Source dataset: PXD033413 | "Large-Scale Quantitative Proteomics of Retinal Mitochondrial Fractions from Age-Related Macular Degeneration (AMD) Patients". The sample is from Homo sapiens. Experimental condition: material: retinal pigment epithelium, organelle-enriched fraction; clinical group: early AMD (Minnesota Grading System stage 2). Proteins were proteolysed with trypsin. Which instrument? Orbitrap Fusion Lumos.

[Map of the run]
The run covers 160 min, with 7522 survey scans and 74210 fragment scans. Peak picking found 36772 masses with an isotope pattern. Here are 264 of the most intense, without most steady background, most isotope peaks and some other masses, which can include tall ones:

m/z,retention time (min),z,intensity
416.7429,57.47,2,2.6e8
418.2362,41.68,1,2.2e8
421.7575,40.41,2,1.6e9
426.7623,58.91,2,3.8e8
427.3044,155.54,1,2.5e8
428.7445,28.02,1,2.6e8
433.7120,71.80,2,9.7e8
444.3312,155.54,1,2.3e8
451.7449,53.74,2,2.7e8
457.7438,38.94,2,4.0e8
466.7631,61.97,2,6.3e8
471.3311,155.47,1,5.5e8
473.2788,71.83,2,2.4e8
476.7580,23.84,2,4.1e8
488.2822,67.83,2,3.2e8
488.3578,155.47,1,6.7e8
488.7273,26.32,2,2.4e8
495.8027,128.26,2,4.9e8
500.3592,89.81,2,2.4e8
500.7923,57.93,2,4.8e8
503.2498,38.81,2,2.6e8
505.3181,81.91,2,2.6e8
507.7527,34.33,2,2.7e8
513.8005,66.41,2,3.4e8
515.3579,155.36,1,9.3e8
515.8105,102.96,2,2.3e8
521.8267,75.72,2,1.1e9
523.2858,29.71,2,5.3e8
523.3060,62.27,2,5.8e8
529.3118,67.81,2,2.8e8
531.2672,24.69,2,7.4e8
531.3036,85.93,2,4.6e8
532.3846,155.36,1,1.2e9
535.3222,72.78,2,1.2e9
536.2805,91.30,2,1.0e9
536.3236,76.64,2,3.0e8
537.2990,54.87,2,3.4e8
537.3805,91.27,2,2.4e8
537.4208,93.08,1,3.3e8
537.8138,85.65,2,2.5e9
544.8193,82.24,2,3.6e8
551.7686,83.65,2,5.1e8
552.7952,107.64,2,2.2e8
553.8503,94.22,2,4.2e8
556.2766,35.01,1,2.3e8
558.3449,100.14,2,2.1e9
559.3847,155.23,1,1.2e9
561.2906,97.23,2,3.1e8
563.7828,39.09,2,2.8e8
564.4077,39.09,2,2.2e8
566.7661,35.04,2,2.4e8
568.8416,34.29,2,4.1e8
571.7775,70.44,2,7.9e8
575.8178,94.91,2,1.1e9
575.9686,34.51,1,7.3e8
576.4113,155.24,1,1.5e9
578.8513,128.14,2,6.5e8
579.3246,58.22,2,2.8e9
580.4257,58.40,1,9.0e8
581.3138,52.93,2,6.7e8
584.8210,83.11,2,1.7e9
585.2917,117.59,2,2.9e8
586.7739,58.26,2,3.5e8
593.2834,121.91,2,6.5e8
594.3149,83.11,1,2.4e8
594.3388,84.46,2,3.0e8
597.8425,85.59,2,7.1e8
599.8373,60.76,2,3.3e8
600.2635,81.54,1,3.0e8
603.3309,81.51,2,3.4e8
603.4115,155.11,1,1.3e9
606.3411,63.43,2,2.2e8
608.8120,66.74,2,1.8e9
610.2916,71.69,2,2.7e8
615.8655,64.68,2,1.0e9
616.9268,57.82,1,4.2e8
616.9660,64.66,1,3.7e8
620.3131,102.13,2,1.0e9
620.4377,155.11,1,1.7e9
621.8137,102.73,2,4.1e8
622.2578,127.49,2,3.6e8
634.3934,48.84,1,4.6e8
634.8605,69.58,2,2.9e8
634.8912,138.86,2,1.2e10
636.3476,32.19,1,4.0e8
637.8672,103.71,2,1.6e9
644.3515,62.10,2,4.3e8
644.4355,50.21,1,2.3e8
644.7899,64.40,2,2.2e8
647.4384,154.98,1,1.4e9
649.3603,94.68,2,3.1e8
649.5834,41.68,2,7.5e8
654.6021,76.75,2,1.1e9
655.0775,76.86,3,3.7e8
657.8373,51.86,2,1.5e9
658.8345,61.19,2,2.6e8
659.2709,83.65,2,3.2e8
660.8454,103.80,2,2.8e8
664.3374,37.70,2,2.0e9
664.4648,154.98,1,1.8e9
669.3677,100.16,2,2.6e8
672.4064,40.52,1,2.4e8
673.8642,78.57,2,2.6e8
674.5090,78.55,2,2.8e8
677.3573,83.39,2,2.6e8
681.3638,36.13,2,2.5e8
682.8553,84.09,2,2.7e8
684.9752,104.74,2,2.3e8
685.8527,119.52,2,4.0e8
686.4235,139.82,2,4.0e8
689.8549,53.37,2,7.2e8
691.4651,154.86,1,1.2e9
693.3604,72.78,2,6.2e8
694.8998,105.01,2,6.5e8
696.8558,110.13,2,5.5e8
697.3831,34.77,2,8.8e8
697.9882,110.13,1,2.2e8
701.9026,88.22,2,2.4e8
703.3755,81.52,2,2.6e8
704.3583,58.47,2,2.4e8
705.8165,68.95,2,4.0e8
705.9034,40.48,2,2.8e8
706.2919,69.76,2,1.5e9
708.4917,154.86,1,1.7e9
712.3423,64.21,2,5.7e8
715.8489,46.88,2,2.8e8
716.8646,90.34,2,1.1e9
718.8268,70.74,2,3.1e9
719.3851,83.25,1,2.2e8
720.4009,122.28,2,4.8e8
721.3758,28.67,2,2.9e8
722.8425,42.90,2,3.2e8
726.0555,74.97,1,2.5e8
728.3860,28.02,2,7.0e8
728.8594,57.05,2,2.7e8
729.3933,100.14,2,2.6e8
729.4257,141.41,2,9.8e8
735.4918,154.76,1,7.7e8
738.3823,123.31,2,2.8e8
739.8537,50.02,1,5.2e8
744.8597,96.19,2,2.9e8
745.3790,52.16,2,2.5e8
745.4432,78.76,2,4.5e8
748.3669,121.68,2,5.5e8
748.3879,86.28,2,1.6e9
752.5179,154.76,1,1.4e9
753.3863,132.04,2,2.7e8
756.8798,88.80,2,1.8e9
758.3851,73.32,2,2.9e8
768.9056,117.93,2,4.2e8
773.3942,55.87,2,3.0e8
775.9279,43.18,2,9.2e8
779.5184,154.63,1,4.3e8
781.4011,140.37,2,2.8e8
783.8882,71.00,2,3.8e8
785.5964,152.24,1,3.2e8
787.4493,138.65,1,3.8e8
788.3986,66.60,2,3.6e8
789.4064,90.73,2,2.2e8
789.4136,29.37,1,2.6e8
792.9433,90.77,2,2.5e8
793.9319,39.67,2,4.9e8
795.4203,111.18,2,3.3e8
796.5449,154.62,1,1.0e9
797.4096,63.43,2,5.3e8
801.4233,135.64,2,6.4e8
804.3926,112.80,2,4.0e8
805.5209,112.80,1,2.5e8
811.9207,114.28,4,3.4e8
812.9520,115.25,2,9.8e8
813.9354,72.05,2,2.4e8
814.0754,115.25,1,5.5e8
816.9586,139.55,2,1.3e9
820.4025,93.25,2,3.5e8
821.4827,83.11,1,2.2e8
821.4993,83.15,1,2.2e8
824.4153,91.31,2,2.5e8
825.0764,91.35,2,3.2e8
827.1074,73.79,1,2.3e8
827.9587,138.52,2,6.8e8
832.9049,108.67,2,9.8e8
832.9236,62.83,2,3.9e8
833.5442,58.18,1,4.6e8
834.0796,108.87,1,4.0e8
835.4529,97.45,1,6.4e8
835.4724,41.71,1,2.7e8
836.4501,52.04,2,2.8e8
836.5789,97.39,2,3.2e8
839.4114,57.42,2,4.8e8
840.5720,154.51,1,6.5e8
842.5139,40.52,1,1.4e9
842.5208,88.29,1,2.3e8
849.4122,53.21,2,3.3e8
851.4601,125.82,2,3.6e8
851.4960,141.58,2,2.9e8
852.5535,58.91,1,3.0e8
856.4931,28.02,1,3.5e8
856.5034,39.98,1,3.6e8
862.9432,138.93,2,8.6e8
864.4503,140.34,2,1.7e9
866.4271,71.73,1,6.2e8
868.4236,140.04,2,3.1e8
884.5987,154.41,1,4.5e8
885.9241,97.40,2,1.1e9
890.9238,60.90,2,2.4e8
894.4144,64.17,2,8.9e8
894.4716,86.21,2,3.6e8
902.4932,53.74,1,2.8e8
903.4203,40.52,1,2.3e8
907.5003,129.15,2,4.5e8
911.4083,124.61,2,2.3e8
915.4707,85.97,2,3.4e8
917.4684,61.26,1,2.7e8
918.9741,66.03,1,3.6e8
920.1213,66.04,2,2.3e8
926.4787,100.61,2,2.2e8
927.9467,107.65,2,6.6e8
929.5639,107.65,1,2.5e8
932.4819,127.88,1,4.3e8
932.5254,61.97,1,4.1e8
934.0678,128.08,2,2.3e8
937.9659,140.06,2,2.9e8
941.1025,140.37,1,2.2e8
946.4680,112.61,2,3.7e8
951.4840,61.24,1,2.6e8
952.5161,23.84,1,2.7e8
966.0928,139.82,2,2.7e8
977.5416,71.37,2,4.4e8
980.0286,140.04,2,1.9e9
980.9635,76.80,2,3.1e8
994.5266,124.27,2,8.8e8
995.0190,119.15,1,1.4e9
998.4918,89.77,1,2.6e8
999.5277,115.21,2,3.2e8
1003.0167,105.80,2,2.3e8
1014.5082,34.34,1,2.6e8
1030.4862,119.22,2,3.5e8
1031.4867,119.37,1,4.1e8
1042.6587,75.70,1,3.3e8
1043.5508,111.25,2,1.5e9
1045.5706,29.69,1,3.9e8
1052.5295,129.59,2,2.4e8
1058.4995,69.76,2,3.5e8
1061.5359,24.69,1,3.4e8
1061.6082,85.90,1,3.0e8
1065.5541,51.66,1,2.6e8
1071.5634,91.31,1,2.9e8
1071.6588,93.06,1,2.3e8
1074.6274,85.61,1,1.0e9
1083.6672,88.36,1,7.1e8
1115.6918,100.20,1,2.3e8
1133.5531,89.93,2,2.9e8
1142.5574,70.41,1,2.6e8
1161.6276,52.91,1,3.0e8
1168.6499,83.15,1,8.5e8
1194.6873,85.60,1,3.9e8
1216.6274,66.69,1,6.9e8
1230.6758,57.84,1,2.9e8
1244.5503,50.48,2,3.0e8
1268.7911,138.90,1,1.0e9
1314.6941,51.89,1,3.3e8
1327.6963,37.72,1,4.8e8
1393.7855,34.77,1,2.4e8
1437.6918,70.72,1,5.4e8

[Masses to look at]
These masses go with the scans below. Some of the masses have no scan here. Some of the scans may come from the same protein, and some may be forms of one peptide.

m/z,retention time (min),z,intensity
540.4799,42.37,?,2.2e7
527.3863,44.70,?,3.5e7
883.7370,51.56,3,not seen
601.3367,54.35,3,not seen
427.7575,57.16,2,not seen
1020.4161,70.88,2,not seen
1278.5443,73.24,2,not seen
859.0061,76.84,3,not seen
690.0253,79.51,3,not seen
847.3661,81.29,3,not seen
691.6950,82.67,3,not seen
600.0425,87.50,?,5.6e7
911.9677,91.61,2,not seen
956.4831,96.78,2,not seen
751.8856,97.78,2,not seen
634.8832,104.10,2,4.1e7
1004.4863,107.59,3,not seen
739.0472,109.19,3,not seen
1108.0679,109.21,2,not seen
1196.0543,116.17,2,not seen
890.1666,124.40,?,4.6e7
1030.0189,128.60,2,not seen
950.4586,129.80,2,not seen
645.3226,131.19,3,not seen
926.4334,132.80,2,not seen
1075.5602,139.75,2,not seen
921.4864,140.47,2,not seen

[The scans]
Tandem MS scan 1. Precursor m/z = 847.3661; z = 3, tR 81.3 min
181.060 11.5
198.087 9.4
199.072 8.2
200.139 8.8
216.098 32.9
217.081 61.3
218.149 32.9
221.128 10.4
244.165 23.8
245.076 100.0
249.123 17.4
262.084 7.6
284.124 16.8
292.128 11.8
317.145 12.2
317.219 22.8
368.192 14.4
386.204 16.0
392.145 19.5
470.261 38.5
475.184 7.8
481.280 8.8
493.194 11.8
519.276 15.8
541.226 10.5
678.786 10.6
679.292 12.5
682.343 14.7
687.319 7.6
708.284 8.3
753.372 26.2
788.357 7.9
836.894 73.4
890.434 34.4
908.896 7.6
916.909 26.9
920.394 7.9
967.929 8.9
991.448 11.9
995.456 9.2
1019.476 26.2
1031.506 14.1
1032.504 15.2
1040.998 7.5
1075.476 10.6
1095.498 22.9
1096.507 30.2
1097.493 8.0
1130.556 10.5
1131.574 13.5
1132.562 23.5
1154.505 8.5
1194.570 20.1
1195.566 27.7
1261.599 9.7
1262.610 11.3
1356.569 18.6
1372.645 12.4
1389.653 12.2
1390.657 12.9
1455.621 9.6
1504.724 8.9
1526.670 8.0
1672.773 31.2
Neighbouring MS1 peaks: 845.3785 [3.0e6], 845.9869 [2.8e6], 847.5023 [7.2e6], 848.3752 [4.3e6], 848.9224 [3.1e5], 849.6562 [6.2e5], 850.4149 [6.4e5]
What each peak is: y2+ +AK (218.149), y3+ +V (317.219), y5+ +SD (519.276), y6+ +Y (682.343), y7+ +A (753.372), y8+ +H (890.434), y9+ +E (1019.476), y10+ +I (1132.562), y11+ +E (1261.599), y12+ +Q (1389.653), y14++ +AD (788.357), y15+ +P (1672.773), y15++ (836.894), y16++ +C[+57.0215] (916.909), b2+ +DE (245.076), b3+ +F (392.145), b4+ +T (493.194), b6+ +NT (708.284), y2-H2O+ (200.139), y7-H2O++ (368.192), y12-NH3+ (1372.645), b4-H2O+ (475.184), a2+ (217.081), int. TN-H2O (198.087), int. TN (216.098), int. FT-CO (221.128), int. FT (249.123), int. TC[+57.0215] (262.084), int. PAD (284.124), int. TNT (317.145), int. PADQE (541.226), y11+ 13C (1262.610), y12+ 13C (1390.657)
Matches: {"DEFTNTC[+57.0215]PADQEIEHAYSDVAK": "99%"}
From: Chloride intracellular channel protein 6 (CLIC6, Q96NY7)
Probable second peptide in the scan: GINTLVTYDM[+15.9949]VPEPK/2 at m/z 846.93, with y2+ (244.165), b4+ (386.204), y4+ (470.261), y9+ (1095.498), y10+ (1194.570)

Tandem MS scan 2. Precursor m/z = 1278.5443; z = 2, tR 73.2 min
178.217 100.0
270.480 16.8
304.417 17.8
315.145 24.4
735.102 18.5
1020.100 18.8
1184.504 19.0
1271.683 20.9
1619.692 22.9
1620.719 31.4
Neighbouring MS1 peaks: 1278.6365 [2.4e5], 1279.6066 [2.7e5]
What each peak is: y14+ (1619.692), b2+ +WQ (315.145)
Matches: {"WQYGQWSPC[+57.0215]QVQEAQC[+57.0215]GEGTR with an M+1 precursor": "60%", "something unlisted": "40%"}
From: Thrombospondin type-1 domain-containing protein 7A (THSD7A, Q9UPZ6), if the peptide is right

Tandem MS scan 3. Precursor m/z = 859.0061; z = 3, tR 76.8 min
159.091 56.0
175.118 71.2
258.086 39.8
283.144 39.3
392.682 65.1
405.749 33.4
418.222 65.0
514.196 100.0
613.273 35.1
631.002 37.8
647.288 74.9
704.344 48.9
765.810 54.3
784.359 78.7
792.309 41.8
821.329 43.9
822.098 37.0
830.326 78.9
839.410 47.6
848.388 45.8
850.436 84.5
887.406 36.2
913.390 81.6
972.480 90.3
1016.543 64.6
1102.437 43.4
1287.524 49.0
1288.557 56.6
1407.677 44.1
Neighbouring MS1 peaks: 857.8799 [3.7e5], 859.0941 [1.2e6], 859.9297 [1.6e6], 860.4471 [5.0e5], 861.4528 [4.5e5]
What each peak is: none made
Matches: not identified

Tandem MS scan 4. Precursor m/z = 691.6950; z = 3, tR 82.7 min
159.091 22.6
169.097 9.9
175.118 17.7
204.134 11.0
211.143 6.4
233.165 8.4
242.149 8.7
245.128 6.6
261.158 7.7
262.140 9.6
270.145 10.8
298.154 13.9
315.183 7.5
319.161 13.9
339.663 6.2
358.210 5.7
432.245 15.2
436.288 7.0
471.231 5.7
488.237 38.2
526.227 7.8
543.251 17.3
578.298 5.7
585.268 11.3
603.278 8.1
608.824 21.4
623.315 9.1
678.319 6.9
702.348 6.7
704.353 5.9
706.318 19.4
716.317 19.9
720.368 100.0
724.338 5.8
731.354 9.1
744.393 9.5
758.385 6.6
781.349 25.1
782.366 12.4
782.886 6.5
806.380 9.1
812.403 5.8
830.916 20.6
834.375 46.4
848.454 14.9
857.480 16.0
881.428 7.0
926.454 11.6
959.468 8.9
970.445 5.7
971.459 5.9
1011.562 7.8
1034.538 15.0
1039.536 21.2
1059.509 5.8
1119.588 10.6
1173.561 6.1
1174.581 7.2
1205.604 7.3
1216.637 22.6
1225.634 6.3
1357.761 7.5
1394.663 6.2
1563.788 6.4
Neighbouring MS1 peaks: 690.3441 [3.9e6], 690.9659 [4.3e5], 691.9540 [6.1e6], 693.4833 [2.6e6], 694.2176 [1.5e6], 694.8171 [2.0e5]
What each peak is: y1+ +R (175.118), y5+ (623.315), y6+ +P (720.368), y7+ +K (848.454), y8+ +W (1034.538), y11+ +PLI (1357.761), b4+ (471.231), b5+ +N (585.268), b6+ +M (716.317), b8+ +PL (926.454), b9+ +I (1039.536), b10+ +W (1225.634), y6-H2O+ (702.348), imm(W) (159.091)
Matches: {"AVYHNMPLIWKPGYLDR": "99%"}
From: Small ribosomal subunit protein mS27 (MRPS27, Q92552)

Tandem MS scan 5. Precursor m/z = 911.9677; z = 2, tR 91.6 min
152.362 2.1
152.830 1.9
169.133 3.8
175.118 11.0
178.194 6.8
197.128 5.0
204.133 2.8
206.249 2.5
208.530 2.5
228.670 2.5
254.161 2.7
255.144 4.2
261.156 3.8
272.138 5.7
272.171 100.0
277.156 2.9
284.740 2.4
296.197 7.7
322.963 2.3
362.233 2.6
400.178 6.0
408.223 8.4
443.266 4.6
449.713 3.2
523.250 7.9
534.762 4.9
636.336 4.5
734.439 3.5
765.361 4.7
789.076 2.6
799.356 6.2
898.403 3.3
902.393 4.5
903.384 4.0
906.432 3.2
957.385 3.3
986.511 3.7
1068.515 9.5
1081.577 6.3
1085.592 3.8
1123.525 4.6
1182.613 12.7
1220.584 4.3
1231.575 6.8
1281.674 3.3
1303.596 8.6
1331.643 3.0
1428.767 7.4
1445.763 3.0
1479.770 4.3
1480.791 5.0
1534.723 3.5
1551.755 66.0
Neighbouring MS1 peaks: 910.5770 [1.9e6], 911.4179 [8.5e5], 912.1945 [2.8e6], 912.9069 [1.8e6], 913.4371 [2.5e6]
What each peak is: y1+ +R (175.118), y2+ +P (272.171), y9+ (1123.525), b13+ (1551.755), y2-H2O+ (254.161), y2-NH3+ (255.144), b13-NH3+ (1534.723)
Matches: {"YPLAVRPFYTMPDPR": "60%", "something unlisted": "40%"}
From: Aspartate--tRNA ligase, cytoplasmic (DARS1, P14868), if the peptide is right

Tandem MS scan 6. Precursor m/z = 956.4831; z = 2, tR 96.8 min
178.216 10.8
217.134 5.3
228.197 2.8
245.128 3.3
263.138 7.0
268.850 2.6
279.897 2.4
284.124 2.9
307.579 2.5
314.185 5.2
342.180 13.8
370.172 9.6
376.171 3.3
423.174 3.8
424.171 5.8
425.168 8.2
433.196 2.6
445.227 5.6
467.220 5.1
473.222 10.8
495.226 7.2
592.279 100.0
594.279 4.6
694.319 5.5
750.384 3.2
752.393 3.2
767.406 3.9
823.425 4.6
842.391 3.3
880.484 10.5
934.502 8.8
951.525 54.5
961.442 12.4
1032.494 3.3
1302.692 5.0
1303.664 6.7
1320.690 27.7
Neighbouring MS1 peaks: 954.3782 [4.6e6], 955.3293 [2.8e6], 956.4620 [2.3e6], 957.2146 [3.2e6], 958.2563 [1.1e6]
What each peak is: y4+ (495.226), y5+ +P (592.279), y9+ (961.442), b7+ (767.406), b8+ +L (880.484), b9+ +A (951.525), b13+ (1320.690), b7-NH3+ (750.384), b9-NH3+ (934.502), b13-NH3+ (1303.664), int. PF-CO (217.134), int. PF (245.128), int. PAD (284.124), int. PPF (342.180), int. PGTN (370.172), int. PFM (376.171), int. PPFM (473.222)
Matches: {"KPADLQNLAPGTNPPFMT": "90%"}
From: Chloride intracellular channel protein 6 (CLIC6, Q96NY7)

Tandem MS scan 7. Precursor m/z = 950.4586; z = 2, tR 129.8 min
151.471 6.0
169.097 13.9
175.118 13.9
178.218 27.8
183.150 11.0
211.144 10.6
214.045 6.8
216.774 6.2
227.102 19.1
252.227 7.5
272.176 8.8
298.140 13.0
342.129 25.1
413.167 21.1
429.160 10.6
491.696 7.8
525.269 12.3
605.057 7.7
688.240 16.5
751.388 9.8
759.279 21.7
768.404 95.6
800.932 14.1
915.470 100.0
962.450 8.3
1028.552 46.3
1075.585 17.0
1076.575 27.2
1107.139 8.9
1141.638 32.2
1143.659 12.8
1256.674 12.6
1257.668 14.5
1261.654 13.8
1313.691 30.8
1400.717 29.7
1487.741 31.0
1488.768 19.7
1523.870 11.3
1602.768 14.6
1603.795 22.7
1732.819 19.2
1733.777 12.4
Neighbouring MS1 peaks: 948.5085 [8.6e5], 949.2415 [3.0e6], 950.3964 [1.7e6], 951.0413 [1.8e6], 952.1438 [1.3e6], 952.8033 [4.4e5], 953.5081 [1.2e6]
What each peak is: y1+ +R (175.118), y6+ (768.404), y7+ +F (915.470), y8+ +I (1028.552), y9+ +L (1141.638), y10+ +D (1256.674), y11+ +G (1313.691), y12+ +S (1400.717), y13+ +S (1487.741), y14+ +D (1602.768), b2+ +AP (169.097), b3+ +E (298.140), b4+ +D (413.167), b8+ (759.279), int. PE (227.102), int. PED (342.129), int. PEDS (429.160), y10+ 13C (1257.668)
Matches: {"APEDSSGDLIFPSYFVR": "99%"}
From: Intermembrane lipid transfer protein VPS13D (VPS13D, Q5THJ4)

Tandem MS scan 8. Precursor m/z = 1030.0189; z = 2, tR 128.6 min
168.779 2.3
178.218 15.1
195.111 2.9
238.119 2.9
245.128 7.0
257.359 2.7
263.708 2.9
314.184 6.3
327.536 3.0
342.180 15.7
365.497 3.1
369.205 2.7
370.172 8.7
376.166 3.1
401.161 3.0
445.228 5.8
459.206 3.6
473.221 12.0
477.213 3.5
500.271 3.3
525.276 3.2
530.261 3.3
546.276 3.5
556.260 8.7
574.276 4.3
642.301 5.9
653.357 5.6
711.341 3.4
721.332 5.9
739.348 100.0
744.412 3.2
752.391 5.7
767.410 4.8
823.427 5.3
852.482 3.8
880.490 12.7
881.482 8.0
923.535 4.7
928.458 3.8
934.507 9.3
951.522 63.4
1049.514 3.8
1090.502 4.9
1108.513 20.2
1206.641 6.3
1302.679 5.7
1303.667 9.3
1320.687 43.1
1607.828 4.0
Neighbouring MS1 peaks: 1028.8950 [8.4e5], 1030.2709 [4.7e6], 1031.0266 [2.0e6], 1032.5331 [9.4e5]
Compared with scan 6, the neutral mass is about 147.07 Da heavier. The peaks in common include that scan's b7+, b8+, b9+ and b13+. Moved by the same mass: that scan's y4+ to 642.301 (y5+ here), y5+ to 739.348 (y6+ here), y9+ to 1108.513 (y10+ here).
What each peak is: y5+ (642.301), y6+ +P (739.348), y10+ (1108.513), b6+ (653.357), b7+ +N (767.410), b8+ +L (880.490), b9+ +A (951.522), b12+ +PGT (1206.641), b13+ +N (1320.687), y6-H2O+ (721.332), y10-H2O+ (1090.502), b9-NH3+ (934.507), b13-H2O+ (1302.679), b13-NH3+ (1303.667), a9+ (923.535), int. PP (195.111), int. PF (245.128), int. PPF (342.180), int. PGTN (370.172), int. PFM (376.166), int. PPFM (473.221), int. PFMT (477.213)
Matches: {"KPADLQNLAPGTNPPFMTF": "90%"}
From: Chloride intracellular channel protein 6 (CLIC6, Q96NY7)

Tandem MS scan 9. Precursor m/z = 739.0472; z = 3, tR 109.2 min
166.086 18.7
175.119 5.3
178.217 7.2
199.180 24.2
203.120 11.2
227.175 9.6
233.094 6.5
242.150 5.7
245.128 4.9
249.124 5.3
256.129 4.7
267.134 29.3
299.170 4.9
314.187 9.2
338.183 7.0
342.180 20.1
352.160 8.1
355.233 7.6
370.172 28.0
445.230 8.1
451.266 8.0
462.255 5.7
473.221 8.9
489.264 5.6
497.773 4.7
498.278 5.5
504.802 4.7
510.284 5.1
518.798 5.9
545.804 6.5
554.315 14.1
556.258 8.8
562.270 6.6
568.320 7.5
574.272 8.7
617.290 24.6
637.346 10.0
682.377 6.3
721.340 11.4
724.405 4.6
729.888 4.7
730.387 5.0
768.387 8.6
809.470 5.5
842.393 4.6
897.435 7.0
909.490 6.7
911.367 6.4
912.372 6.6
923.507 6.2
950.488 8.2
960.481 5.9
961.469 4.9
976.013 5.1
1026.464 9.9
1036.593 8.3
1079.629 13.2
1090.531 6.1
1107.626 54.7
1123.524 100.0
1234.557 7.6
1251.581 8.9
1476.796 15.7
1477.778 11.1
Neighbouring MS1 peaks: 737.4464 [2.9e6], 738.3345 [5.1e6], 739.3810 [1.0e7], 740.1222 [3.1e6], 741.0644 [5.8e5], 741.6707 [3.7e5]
Relative to scan 8, this peptide measures about 156.10 Da heavier. Shifted by that mass: scan 8's b6+ to 809.470 (b7+ here), b7+ to 923.507 (b8+ here), b8+ to 1036.593 (b9+ here), b9+ to 1107.626 (b10+ here), b13+ to 1476.796 (b14+ here).
What each peak is: y1+ +F (166.086), y2+ +T (267.134), b5+ (568.320), b7+ +LQ (809.470), b8+ +N (923.507), b8++ (462.255), b9+ +L (1036.593), b9++ (518.798), b10+ +A (1107.626), b10++ (554.315), b14+ (1476.796), b17++ +PPF (909.490), y2-H2O+ (249.124), y6-H2O+ (721.340), b9-NH3++ (510.284), b10-NH3++ (545.804), b14-H2O++ (729.888), b14-NH3++ (730.387), a10+ (1079.629), int. PGT (256.129), int. NLA (299.170), int. PPF (342.180), int. PGTN (370.172), int. PPFM (473.221), int. PPFMT (574.272)
Matches: {"RKPADLQNLAPGTNPPFMTF": "90%"}
From: Chloride intracellular channel protein 6 (CLIC6, Q96NY7)

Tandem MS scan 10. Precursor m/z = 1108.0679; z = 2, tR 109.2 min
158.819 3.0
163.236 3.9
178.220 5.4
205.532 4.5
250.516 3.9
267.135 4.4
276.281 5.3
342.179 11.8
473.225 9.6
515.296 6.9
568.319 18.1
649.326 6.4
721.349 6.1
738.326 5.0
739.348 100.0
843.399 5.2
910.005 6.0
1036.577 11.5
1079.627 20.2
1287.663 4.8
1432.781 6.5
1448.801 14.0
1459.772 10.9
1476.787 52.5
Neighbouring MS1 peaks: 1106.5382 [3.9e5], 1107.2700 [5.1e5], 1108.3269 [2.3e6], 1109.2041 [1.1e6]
Same neutral mass as scan 9, at another charge and at about the same time. Shared peaks include scan 9's b5+, b14+ and y2+.
What each peak is: y2+ +TF (267.135), y6+ (739.348), b5+ (568.319), b14+ (1476.787), b14-NH3+ (1459.772), a14+ (1448.801), int. PPF (342.179)
Matches: {"RKPADLQNLAPGTNPPFMTF": "60%", "something unlisted": "40%"}
From: Chloride intracellular channel protein 6 (CLIC6, Q96NY7), if the peptide is right

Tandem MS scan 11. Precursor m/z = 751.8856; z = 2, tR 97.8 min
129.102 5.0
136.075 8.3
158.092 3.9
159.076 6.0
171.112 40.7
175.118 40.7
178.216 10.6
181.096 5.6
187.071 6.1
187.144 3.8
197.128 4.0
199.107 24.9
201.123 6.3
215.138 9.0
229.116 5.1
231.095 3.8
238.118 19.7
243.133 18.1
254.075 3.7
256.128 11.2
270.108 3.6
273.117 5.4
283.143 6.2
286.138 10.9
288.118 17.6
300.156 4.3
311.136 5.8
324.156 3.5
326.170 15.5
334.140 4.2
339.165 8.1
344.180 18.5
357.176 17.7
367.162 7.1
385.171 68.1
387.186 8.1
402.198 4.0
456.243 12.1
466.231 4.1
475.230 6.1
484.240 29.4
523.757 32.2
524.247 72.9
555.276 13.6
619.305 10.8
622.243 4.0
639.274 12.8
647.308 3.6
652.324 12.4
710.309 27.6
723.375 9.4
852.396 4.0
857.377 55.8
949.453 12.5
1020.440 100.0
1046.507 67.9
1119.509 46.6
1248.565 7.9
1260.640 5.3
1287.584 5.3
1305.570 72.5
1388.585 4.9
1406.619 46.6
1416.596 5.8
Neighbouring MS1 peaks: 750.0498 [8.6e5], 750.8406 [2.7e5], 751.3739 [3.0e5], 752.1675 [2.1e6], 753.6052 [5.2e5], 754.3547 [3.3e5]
What each peak is: y1+ +R (175.118), y6+ (852.396), y7+ +P (949.453), y7++ (475.230), y8+ +P (1046.507), y8++ (523.757), y10+ +TL (1260.640), b2+ +IE (243.133), b3+ +T (344.180), y1-NH3+ (158.092), b3-H2O+ (326.170), a2+ (215.138), int. PPE (324.156)
Matches: {"IETLPPELFQC[+57.0215]R": "99%"}
From: Volume-regulated anion channel subunit LRRC8A (LRRC8A, Q8IWT6)

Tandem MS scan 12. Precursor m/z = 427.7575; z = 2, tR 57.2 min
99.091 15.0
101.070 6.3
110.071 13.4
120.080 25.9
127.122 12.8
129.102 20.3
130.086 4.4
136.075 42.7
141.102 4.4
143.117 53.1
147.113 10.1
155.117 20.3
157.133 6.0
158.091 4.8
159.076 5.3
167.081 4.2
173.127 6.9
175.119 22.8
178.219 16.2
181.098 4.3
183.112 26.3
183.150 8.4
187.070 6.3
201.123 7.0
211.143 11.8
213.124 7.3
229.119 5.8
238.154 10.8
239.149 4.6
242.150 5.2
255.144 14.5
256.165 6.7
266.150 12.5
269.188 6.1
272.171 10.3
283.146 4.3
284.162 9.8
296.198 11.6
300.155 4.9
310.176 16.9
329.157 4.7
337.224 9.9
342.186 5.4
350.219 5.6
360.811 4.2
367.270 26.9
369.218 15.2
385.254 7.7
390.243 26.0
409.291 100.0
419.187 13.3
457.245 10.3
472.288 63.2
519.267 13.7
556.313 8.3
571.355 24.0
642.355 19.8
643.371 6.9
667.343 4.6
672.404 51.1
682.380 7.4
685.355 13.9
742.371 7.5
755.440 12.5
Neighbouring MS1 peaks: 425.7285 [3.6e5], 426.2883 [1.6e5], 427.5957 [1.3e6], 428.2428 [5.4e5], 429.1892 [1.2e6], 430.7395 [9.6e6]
What each peak is: y1+ +R (175.119), y2+ +P (272.171), y3+ +I (385.254), y4+ +S (472.288), y5+ +V (571.355), b3+ +SPV (284.162), y1-NH3+ (158.091), y2-NH3+ (255.144), b2-H2O+ (167.081), b3-H2O+ (266.150), a3+ (256.165)
Matches: {"SPVVSIPR": "99%"}
From: Intermembrane lipid transfer protein VPS13D (VPS13D, Q5THJ4)

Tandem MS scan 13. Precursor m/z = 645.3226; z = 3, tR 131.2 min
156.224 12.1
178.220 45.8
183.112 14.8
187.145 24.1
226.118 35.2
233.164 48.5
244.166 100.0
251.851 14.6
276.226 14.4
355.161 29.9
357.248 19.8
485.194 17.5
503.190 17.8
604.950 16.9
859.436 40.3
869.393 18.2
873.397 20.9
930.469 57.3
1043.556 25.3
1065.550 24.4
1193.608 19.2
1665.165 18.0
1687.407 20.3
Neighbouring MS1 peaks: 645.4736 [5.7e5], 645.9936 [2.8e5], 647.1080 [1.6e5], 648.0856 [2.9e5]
What each peak is: y2+ +PK (244.166), y3+ +L (357.248), y7+ (859.436), y8+ +A (930.469), y9+ +L (1043.556), b8-H2O+ (873.397), a2+ (233.164), int. DC[+57.0215]NL (503.190)
Matches: {"FLDGDELTLADC[+57.0215]NLLPK": "90%"}
From: Chloride intracellular channel protein 6 (CLIC6, Q96NY7) (or a close relative)

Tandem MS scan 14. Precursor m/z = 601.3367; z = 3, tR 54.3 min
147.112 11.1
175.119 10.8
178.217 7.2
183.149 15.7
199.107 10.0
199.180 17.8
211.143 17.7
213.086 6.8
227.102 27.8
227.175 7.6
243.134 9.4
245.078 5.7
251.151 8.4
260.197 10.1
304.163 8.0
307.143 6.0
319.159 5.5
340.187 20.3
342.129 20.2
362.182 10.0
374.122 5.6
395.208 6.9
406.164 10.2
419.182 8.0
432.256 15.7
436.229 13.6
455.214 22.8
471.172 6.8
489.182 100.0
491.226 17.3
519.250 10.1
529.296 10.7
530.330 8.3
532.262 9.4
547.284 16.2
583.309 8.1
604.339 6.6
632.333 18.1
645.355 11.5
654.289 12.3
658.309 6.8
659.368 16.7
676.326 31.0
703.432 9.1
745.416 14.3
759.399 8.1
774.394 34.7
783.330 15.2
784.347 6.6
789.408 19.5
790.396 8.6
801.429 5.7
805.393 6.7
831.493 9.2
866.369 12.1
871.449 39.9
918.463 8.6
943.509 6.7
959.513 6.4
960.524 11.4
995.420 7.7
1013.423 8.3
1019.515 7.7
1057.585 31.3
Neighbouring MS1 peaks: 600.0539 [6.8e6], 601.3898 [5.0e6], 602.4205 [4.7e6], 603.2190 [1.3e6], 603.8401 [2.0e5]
What each peak is: y1+ +K (147.112), y2+ +L (260.197), y6+ (703.432), y7+ +Q (831.493), y9+ +PE (1057.585), y9++ (529.296), b2+ +IL (227.175), b5+ +MHH (632.333), b6+ +I (745.416), y8-NH3+ (943.509), a2+ (199.180), a5+ (604.339)
Matches: {"ILMHHIPEQTTQLLK": "99%"}
From: Vacuolar protein sorting-associated protein 11 homolog (VPS11, Q9H270)

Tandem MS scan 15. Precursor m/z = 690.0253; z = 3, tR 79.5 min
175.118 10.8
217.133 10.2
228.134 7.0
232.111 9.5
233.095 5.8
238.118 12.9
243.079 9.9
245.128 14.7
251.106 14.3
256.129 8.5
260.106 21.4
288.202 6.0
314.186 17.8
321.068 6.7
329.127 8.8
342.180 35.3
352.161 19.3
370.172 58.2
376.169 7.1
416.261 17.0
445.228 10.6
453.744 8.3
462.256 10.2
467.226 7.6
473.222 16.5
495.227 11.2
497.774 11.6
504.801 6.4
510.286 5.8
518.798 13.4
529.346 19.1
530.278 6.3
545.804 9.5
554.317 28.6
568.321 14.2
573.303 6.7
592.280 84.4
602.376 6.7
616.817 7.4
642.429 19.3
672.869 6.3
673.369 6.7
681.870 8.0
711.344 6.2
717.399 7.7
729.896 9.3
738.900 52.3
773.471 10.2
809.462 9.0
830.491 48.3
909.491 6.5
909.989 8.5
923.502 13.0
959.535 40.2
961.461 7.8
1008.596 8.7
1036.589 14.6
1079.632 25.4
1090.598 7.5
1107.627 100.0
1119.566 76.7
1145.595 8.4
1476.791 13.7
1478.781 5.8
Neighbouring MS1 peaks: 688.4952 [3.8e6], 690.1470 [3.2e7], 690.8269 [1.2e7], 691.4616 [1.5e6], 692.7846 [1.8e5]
Compared with scan 9, the neutral mass is about 147.07 Da lighter. Recurring here: scan 9's b8+, b8++, b9+, b9++, b10+, b10++, b14+ and b17++.
What each peak is: y2+ +MT (251.106), y4+ +PF (495.227), y5+ +P (592.280), b5+ (568.321), b7+ +LQ (809.462), b8+ +N (923.502), b8++ (462.256), b9+ +L (1036.589), b9++ (518.798), b10+ +A (1107.627), b10++ (554.317), b14+ (1476.791), b14++ (738.900), b17++ +PPF (909.491), y2-H2O+ (233.095), b8-NH3++ (453.744), b9-NH3++ (510.286), b10-NH3+ (1090.598), b10-NH3++ (545.804), b13-H2O++ (672.869), b13-NH3++ (673.369), b14-H2O++ (729.896), a9+ (1008.596), a10+ (1079.632), int. PF-CO (217.133), int. NL (228.134), int. PGT-H2O (238.118), int. PF (245.128), int. PGT (256.129), int. PPF (342.180), int. PGTN (370.172), int. PFM (376.169), int. PGTNP (467.226), int. PPFM (473.222), b17++ 13C (909.989)
Matches: {"RKPADLQNLAPGTNPPFMT": "99%"}
From: Chloride intracellular channel protein 6 (CLIC6, Q96NY7)

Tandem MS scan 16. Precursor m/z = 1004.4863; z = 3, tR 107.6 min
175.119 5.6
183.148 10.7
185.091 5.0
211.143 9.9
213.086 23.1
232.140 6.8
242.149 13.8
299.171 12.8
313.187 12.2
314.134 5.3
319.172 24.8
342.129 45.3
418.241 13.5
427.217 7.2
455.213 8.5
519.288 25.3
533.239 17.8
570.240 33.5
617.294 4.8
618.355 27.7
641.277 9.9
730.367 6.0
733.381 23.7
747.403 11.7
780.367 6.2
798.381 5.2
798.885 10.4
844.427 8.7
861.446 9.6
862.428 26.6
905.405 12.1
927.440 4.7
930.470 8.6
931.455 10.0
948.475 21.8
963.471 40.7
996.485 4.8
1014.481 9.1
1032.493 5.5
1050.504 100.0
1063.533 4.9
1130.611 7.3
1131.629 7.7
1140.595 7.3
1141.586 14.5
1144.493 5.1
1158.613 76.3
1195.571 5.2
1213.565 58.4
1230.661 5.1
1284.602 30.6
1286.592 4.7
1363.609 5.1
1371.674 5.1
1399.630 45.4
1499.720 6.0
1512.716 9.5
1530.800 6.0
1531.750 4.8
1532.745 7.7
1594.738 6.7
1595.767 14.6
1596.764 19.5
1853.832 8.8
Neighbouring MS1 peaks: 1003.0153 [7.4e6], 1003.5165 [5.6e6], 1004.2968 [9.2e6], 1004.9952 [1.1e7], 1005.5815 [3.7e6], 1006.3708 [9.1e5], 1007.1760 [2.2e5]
What each peak is: y1+ +R (175.119), y2+ +G (232.140), y3+ +S (319.172), y4+ +V (418.241), y5+ +T (519.288), y6+ +V (618.355), y7+ +D (733.381), y8+ +E (862.428), y9+ +T (963.471), y10+ +S (1050.504), y11+ +Y (1213.565), y12+ +A (1284.602), y13+ +D (1399.630), y14+ +I (1512.716), y17+ +PDE (1853.832), y19++ +PL (1032.493), b6+ (747.403), b7+ +N (861.446), b8+ +S (948.475), b10+ +PL (1158.613), b13+ +PDE (1499.720), b5-NH3+ (617.294), b7-NH3+ (844.427), b8-H2O+ (930.470), b8-NH3+ (931.455), b10-H2O+ (1140.595), b10-NH3+ (1141.586), a10+ (1130.611), int. PL-CO (183.148), int. SP (185.091), int. PL (211.143), int. PD (213.086), int. PDE (342.129), int. LPDE (455.213), int. PDEID (570.240), int. PDEIDA (641.277)
Matches: {"KLDNYLNSPLPDEIDAYSTEDVTVSGR": "99%"}
From: Chloride intracellular channel protein 6 (CLIC6, Q96NY7)

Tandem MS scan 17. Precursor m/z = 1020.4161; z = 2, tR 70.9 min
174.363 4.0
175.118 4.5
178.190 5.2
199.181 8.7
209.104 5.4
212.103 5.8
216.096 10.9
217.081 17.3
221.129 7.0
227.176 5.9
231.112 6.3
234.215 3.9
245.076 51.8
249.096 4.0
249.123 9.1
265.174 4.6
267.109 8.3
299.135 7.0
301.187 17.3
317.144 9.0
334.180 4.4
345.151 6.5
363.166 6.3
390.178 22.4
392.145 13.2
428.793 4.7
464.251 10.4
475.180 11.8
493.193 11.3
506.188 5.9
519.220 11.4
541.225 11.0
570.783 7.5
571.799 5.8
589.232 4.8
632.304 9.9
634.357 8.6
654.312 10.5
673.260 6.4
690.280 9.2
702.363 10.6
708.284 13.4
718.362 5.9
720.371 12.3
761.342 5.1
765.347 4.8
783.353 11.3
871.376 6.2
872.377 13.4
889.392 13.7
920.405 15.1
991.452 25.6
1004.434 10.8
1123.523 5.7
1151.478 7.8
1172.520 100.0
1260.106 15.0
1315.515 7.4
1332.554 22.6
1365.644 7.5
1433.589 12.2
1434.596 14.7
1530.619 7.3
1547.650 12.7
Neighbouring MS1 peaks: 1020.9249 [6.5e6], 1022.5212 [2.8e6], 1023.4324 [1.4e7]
Against scan 1, this peptide measures about 500.26 Da lighter. Recurring here: scan 1's b2+, b3+, b4+ and b6+. Shifted by that mass: that scan's y8+ to 390.178 (y3+ here), y9+ to 519.220 (y4+ here), y10+ to 632.304 (y5+ here), y11+ to 761.342 (y6+ here), y15+ to 1172.520 (y10+ here).
What each peak is: y3+ +HAY (390.178), y4+ +E (519.220), y5+ +I (632.304), y6+ +E (761.342), y8+ +DQ (1004.434), y10+ +PA (1172.520), y11+ +C[+57.0215] (1332.554), y12+ +T (1433.589), y13+ +N (1547.650), b2+ +DE (245.076), b3+ +F (392.145), b4+ +T (493.193), b6+ +NT (708.284), y7-NH3+ (872.377), y11-NH3+ (1315.515), y13-NH3+ (1530.619), b4-H2O+ (475.180), b6-H2O+ (690.280), a2+ (217.081), int. HA (209.104), int. TN (216.096), int. FT-CO (221.129), int. FT-H2O (231.112), int. EH-H2O (249.096), int. FT (249.123), int. EH (267.109), int. TNT-H2O (299.135), int. TNT (317.144), int. FTN (363.166), int. PADQE (541.225), int. PADQEI (654.312), y12+ 13C (1434.596)
Matches: {"DEFTNTC[+57.0215]PADQEIEHAY": "99%"}
From: Chloride intracellular channel protein 6 (CLIC6, Q96NY7)

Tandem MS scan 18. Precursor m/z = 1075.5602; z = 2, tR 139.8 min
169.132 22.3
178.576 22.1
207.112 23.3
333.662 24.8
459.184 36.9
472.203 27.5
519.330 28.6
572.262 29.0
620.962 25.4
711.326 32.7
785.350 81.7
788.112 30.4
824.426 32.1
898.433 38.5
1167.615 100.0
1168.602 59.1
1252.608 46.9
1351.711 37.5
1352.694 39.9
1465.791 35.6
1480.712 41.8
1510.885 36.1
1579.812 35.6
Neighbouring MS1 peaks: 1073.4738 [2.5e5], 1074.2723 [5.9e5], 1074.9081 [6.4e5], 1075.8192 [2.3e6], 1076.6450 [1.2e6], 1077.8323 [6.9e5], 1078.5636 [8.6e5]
What each peak is: y6+ (785.350), y7+ +I (898.433), y10+ +GVL (1167.615), y12+ +AI (1351.711), y13+ +N (1465.791), b6+ (572.262), y15-H2O++ (824.426)
Matches: {"VANAESLNAIGVLIYMDQTK": "90%"}
From: Transferrin receptor protein 1 (TFRC, P02786)
Probable second peptide in the scan: NSEQIVEVGEELINEYASK/2 at m/z 1076.03, with b4+ (459.184), y6+ (711.326), y11+ (1252.608), y13+ (1480.712)

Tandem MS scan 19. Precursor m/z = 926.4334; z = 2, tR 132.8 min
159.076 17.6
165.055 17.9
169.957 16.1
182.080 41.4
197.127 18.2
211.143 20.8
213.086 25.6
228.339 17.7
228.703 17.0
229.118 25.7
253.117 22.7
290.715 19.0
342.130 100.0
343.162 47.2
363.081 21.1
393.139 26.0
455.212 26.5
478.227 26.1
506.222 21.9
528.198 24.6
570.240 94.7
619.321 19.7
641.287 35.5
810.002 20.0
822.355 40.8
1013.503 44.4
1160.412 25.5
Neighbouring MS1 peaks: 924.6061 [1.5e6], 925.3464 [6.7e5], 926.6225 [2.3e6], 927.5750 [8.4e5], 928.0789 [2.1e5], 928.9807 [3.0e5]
What each peak is: y1+ +Y (182.080), y2+ +A (253.117), y7+ (822.355), b2+ +LD (229.118), b3+ +N (343.162), b4+ +Y (506.222), b5+ +L (619.321), b9-NH3+ (1013.503), a4+ (478.227), int. PDE (342.130), int. DNY (393.139), int. LPDE (455.212), int. PDEID (570.240)
Matches: {"LDNYLNSPLPDEIDAY": "90%"}
From: Chloride intracellular channel protein 6 (CLIC6, Q96NY7)

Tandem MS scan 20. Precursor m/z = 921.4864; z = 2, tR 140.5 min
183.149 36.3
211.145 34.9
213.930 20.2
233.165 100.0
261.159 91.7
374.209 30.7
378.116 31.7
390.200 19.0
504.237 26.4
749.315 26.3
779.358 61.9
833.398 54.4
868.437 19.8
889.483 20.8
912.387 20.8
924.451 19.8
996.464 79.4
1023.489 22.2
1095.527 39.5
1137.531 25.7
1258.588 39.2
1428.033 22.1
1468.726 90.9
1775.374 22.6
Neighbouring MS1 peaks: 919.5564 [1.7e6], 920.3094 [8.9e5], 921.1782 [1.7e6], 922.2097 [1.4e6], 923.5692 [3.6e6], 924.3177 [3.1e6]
What each peak is: y3+ +QDK (390.200), y4+ +N (504.237), y7+ +SLE (833.398), y8+ +Y (996.464), y9+ +V (1095.527), y10+ +Y (1258.588), y12+ +PL (1468.726), b2+ +LF (261.159), a2+ (233.165), int. LP-CO (183.149), int. LP (211.145), int. PLY (374.209)
Matches: {"LFLPLYVYSLENQDK": "99%"}
From: Protein CLEC16A (CLEC16A, Q2KHT3)

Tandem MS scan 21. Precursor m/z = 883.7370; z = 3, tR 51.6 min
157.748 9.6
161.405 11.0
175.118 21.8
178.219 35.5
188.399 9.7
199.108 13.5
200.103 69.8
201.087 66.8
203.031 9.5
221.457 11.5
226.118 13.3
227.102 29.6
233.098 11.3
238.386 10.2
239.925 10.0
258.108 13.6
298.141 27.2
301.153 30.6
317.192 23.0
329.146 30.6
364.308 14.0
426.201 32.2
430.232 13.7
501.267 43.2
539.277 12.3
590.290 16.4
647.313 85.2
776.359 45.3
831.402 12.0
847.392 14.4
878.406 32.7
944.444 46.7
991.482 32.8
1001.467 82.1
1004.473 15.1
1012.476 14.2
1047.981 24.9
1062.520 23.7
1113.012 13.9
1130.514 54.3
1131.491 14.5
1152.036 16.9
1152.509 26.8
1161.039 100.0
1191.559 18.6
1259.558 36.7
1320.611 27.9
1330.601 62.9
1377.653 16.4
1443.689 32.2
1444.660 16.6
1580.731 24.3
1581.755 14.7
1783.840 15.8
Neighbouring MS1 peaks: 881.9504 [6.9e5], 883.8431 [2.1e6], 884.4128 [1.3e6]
What each peak is: y1+ +R (175.118), y3+ +AA (317.192), y6+ +SGE (590.290), y7+ +G (647.313), y8+ +E (776.359), y9+ +A (847.392), y10+ +P (944.444), y11+ +G (1001.467), y12+ +E (1130.514), y13+ +E (1259.558), y14+ +A (1330.601), y15+ +L (1443.689), y16+ +H (1580.731), y20++ (1012.476), y21++ +A (1047.981), y23++ +PE (1161.039), b3+ +GAA (200.103), b4+ +E (329.146), b5+ +P (426.201), y23-H2O++ (1152.036), y23-NH3++ (1152.509), a4+ (301.153), int. EP-CO (199.108), int. AE (201.087), int. GPA (226.118), int. EP (227.102), int. AEG (258.108), int. AEP (298.141)
Matches: {"GAAEPEAQLSN[+0.9840]HLAEEGPAEGSGEAAR": "75%", "GAAEPEAQ[+0.9840]LSNHLAEEGPAEGSGEAAR": "20%"}
From: Chloride intracellular channel protein 6 (CLIC6, Q96NY7)

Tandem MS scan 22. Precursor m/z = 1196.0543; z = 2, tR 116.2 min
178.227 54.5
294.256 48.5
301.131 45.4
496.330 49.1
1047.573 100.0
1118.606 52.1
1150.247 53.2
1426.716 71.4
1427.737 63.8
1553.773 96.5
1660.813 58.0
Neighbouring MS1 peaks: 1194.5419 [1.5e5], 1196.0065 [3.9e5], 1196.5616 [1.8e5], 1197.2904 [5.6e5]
What each peak is: y10+ (1047.573), y11+ +A (1118.606), y14+ +QC[+57.0215]F (1553.773), b2+ +NW (301.131)
Matches: {"NWDTGTYQC[+57.0215]FATNSLGTIVSR": "60%", "something unlisted": "40%"}
From: Contactin-3 (CNTN3, Q9P232), if the peptide is right

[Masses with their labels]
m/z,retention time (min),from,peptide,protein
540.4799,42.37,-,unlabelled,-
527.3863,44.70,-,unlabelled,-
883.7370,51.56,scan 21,GAAEPEAQLSN[+0.9840]HLAEEGPAEGSGEAAR (site uncertain),CLIC6
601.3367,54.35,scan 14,ILMHHIPEQTTQLLK,VPS11
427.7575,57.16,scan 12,SPVVSIPR,VPS13D
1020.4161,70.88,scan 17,DEFTNTC[+57.0215]PADQEIEHAY,CLIC6
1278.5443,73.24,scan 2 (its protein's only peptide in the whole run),WQYGQWSPC[+57.0215]QVQEAQC[+57.0215]GEGTR with an M+1 precursor (uncertain),"THSD7A, if the peptide is right (rests on one peptide)"
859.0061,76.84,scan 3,unlabelled,-
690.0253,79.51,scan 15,RKPADLQNLAPGTNPPFMT,CLIC6
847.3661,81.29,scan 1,DEFTNTC[+57.0215]PADQEIEHAYSDVAK,CLIC6
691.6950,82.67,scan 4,AVYHNMPLIWKPGYLDR,MRPS27
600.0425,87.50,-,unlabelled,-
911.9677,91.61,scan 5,YPLAVRPFYTMPDPR (uncertain),"DARS1, if the peptide is right"
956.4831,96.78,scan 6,KPADLQNLAPGTNPPFMT,CLIC6
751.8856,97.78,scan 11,IETLPPELFQC[+57.0215]R,LRRC8A
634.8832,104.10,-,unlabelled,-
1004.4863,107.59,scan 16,KLDNYLNSPLPDEIDAYSTEDVTVSGR,CLIC6
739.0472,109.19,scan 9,RKPADLQNLAPGTNPPFMTF,CLIC6
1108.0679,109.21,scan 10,RKPADLQNLAPGTNPPFMTF (uncertain),"CLIC6, if the peptide is right"
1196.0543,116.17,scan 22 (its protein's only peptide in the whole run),NWDTGTYQC[+57.0215]FATNSLGTIVSR (uncertain),"CNTN3, if the peptide is right (rests on one peptide)"
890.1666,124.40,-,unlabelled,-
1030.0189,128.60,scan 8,KPADLQNLAPGTNPPFMTF,CLIC6
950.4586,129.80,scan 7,APEDSSGDLIFPSYFVR,VPS13D
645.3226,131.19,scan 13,FLDGDELTLADC[+57.0215]NLLPK,CLIC6 (or a close relative)
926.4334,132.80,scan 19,LDNYLNSPLPDEIDAY,CLIC6
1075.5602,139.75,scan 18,VANAESLNAIGVLIYMDQTK,TFRC
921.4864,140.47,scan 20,LFLPLYVYSLENQDK,CLEC16A

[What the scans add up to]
- Scans 1, 6, 8, 9, 13, 15, 16, 17, 19 and 21: 10 peptides of Chloride intracellular channel protein 6 (CLIC6, Q96NY7). These scans cover residues 405-431, 513-532, 602-628, 630-646 and 680-701 of its 704 residues. 1 of the peptides could also come from a close relative. Scan 10 may belong here too.
- Scans 7 and 12: 2 peptides of Intermembrane lipid transfer protein VPS13D (VPS13D, Q5THJ4). These scans cover residues 1383-1390 and 2178-2194 of its 4388 residues.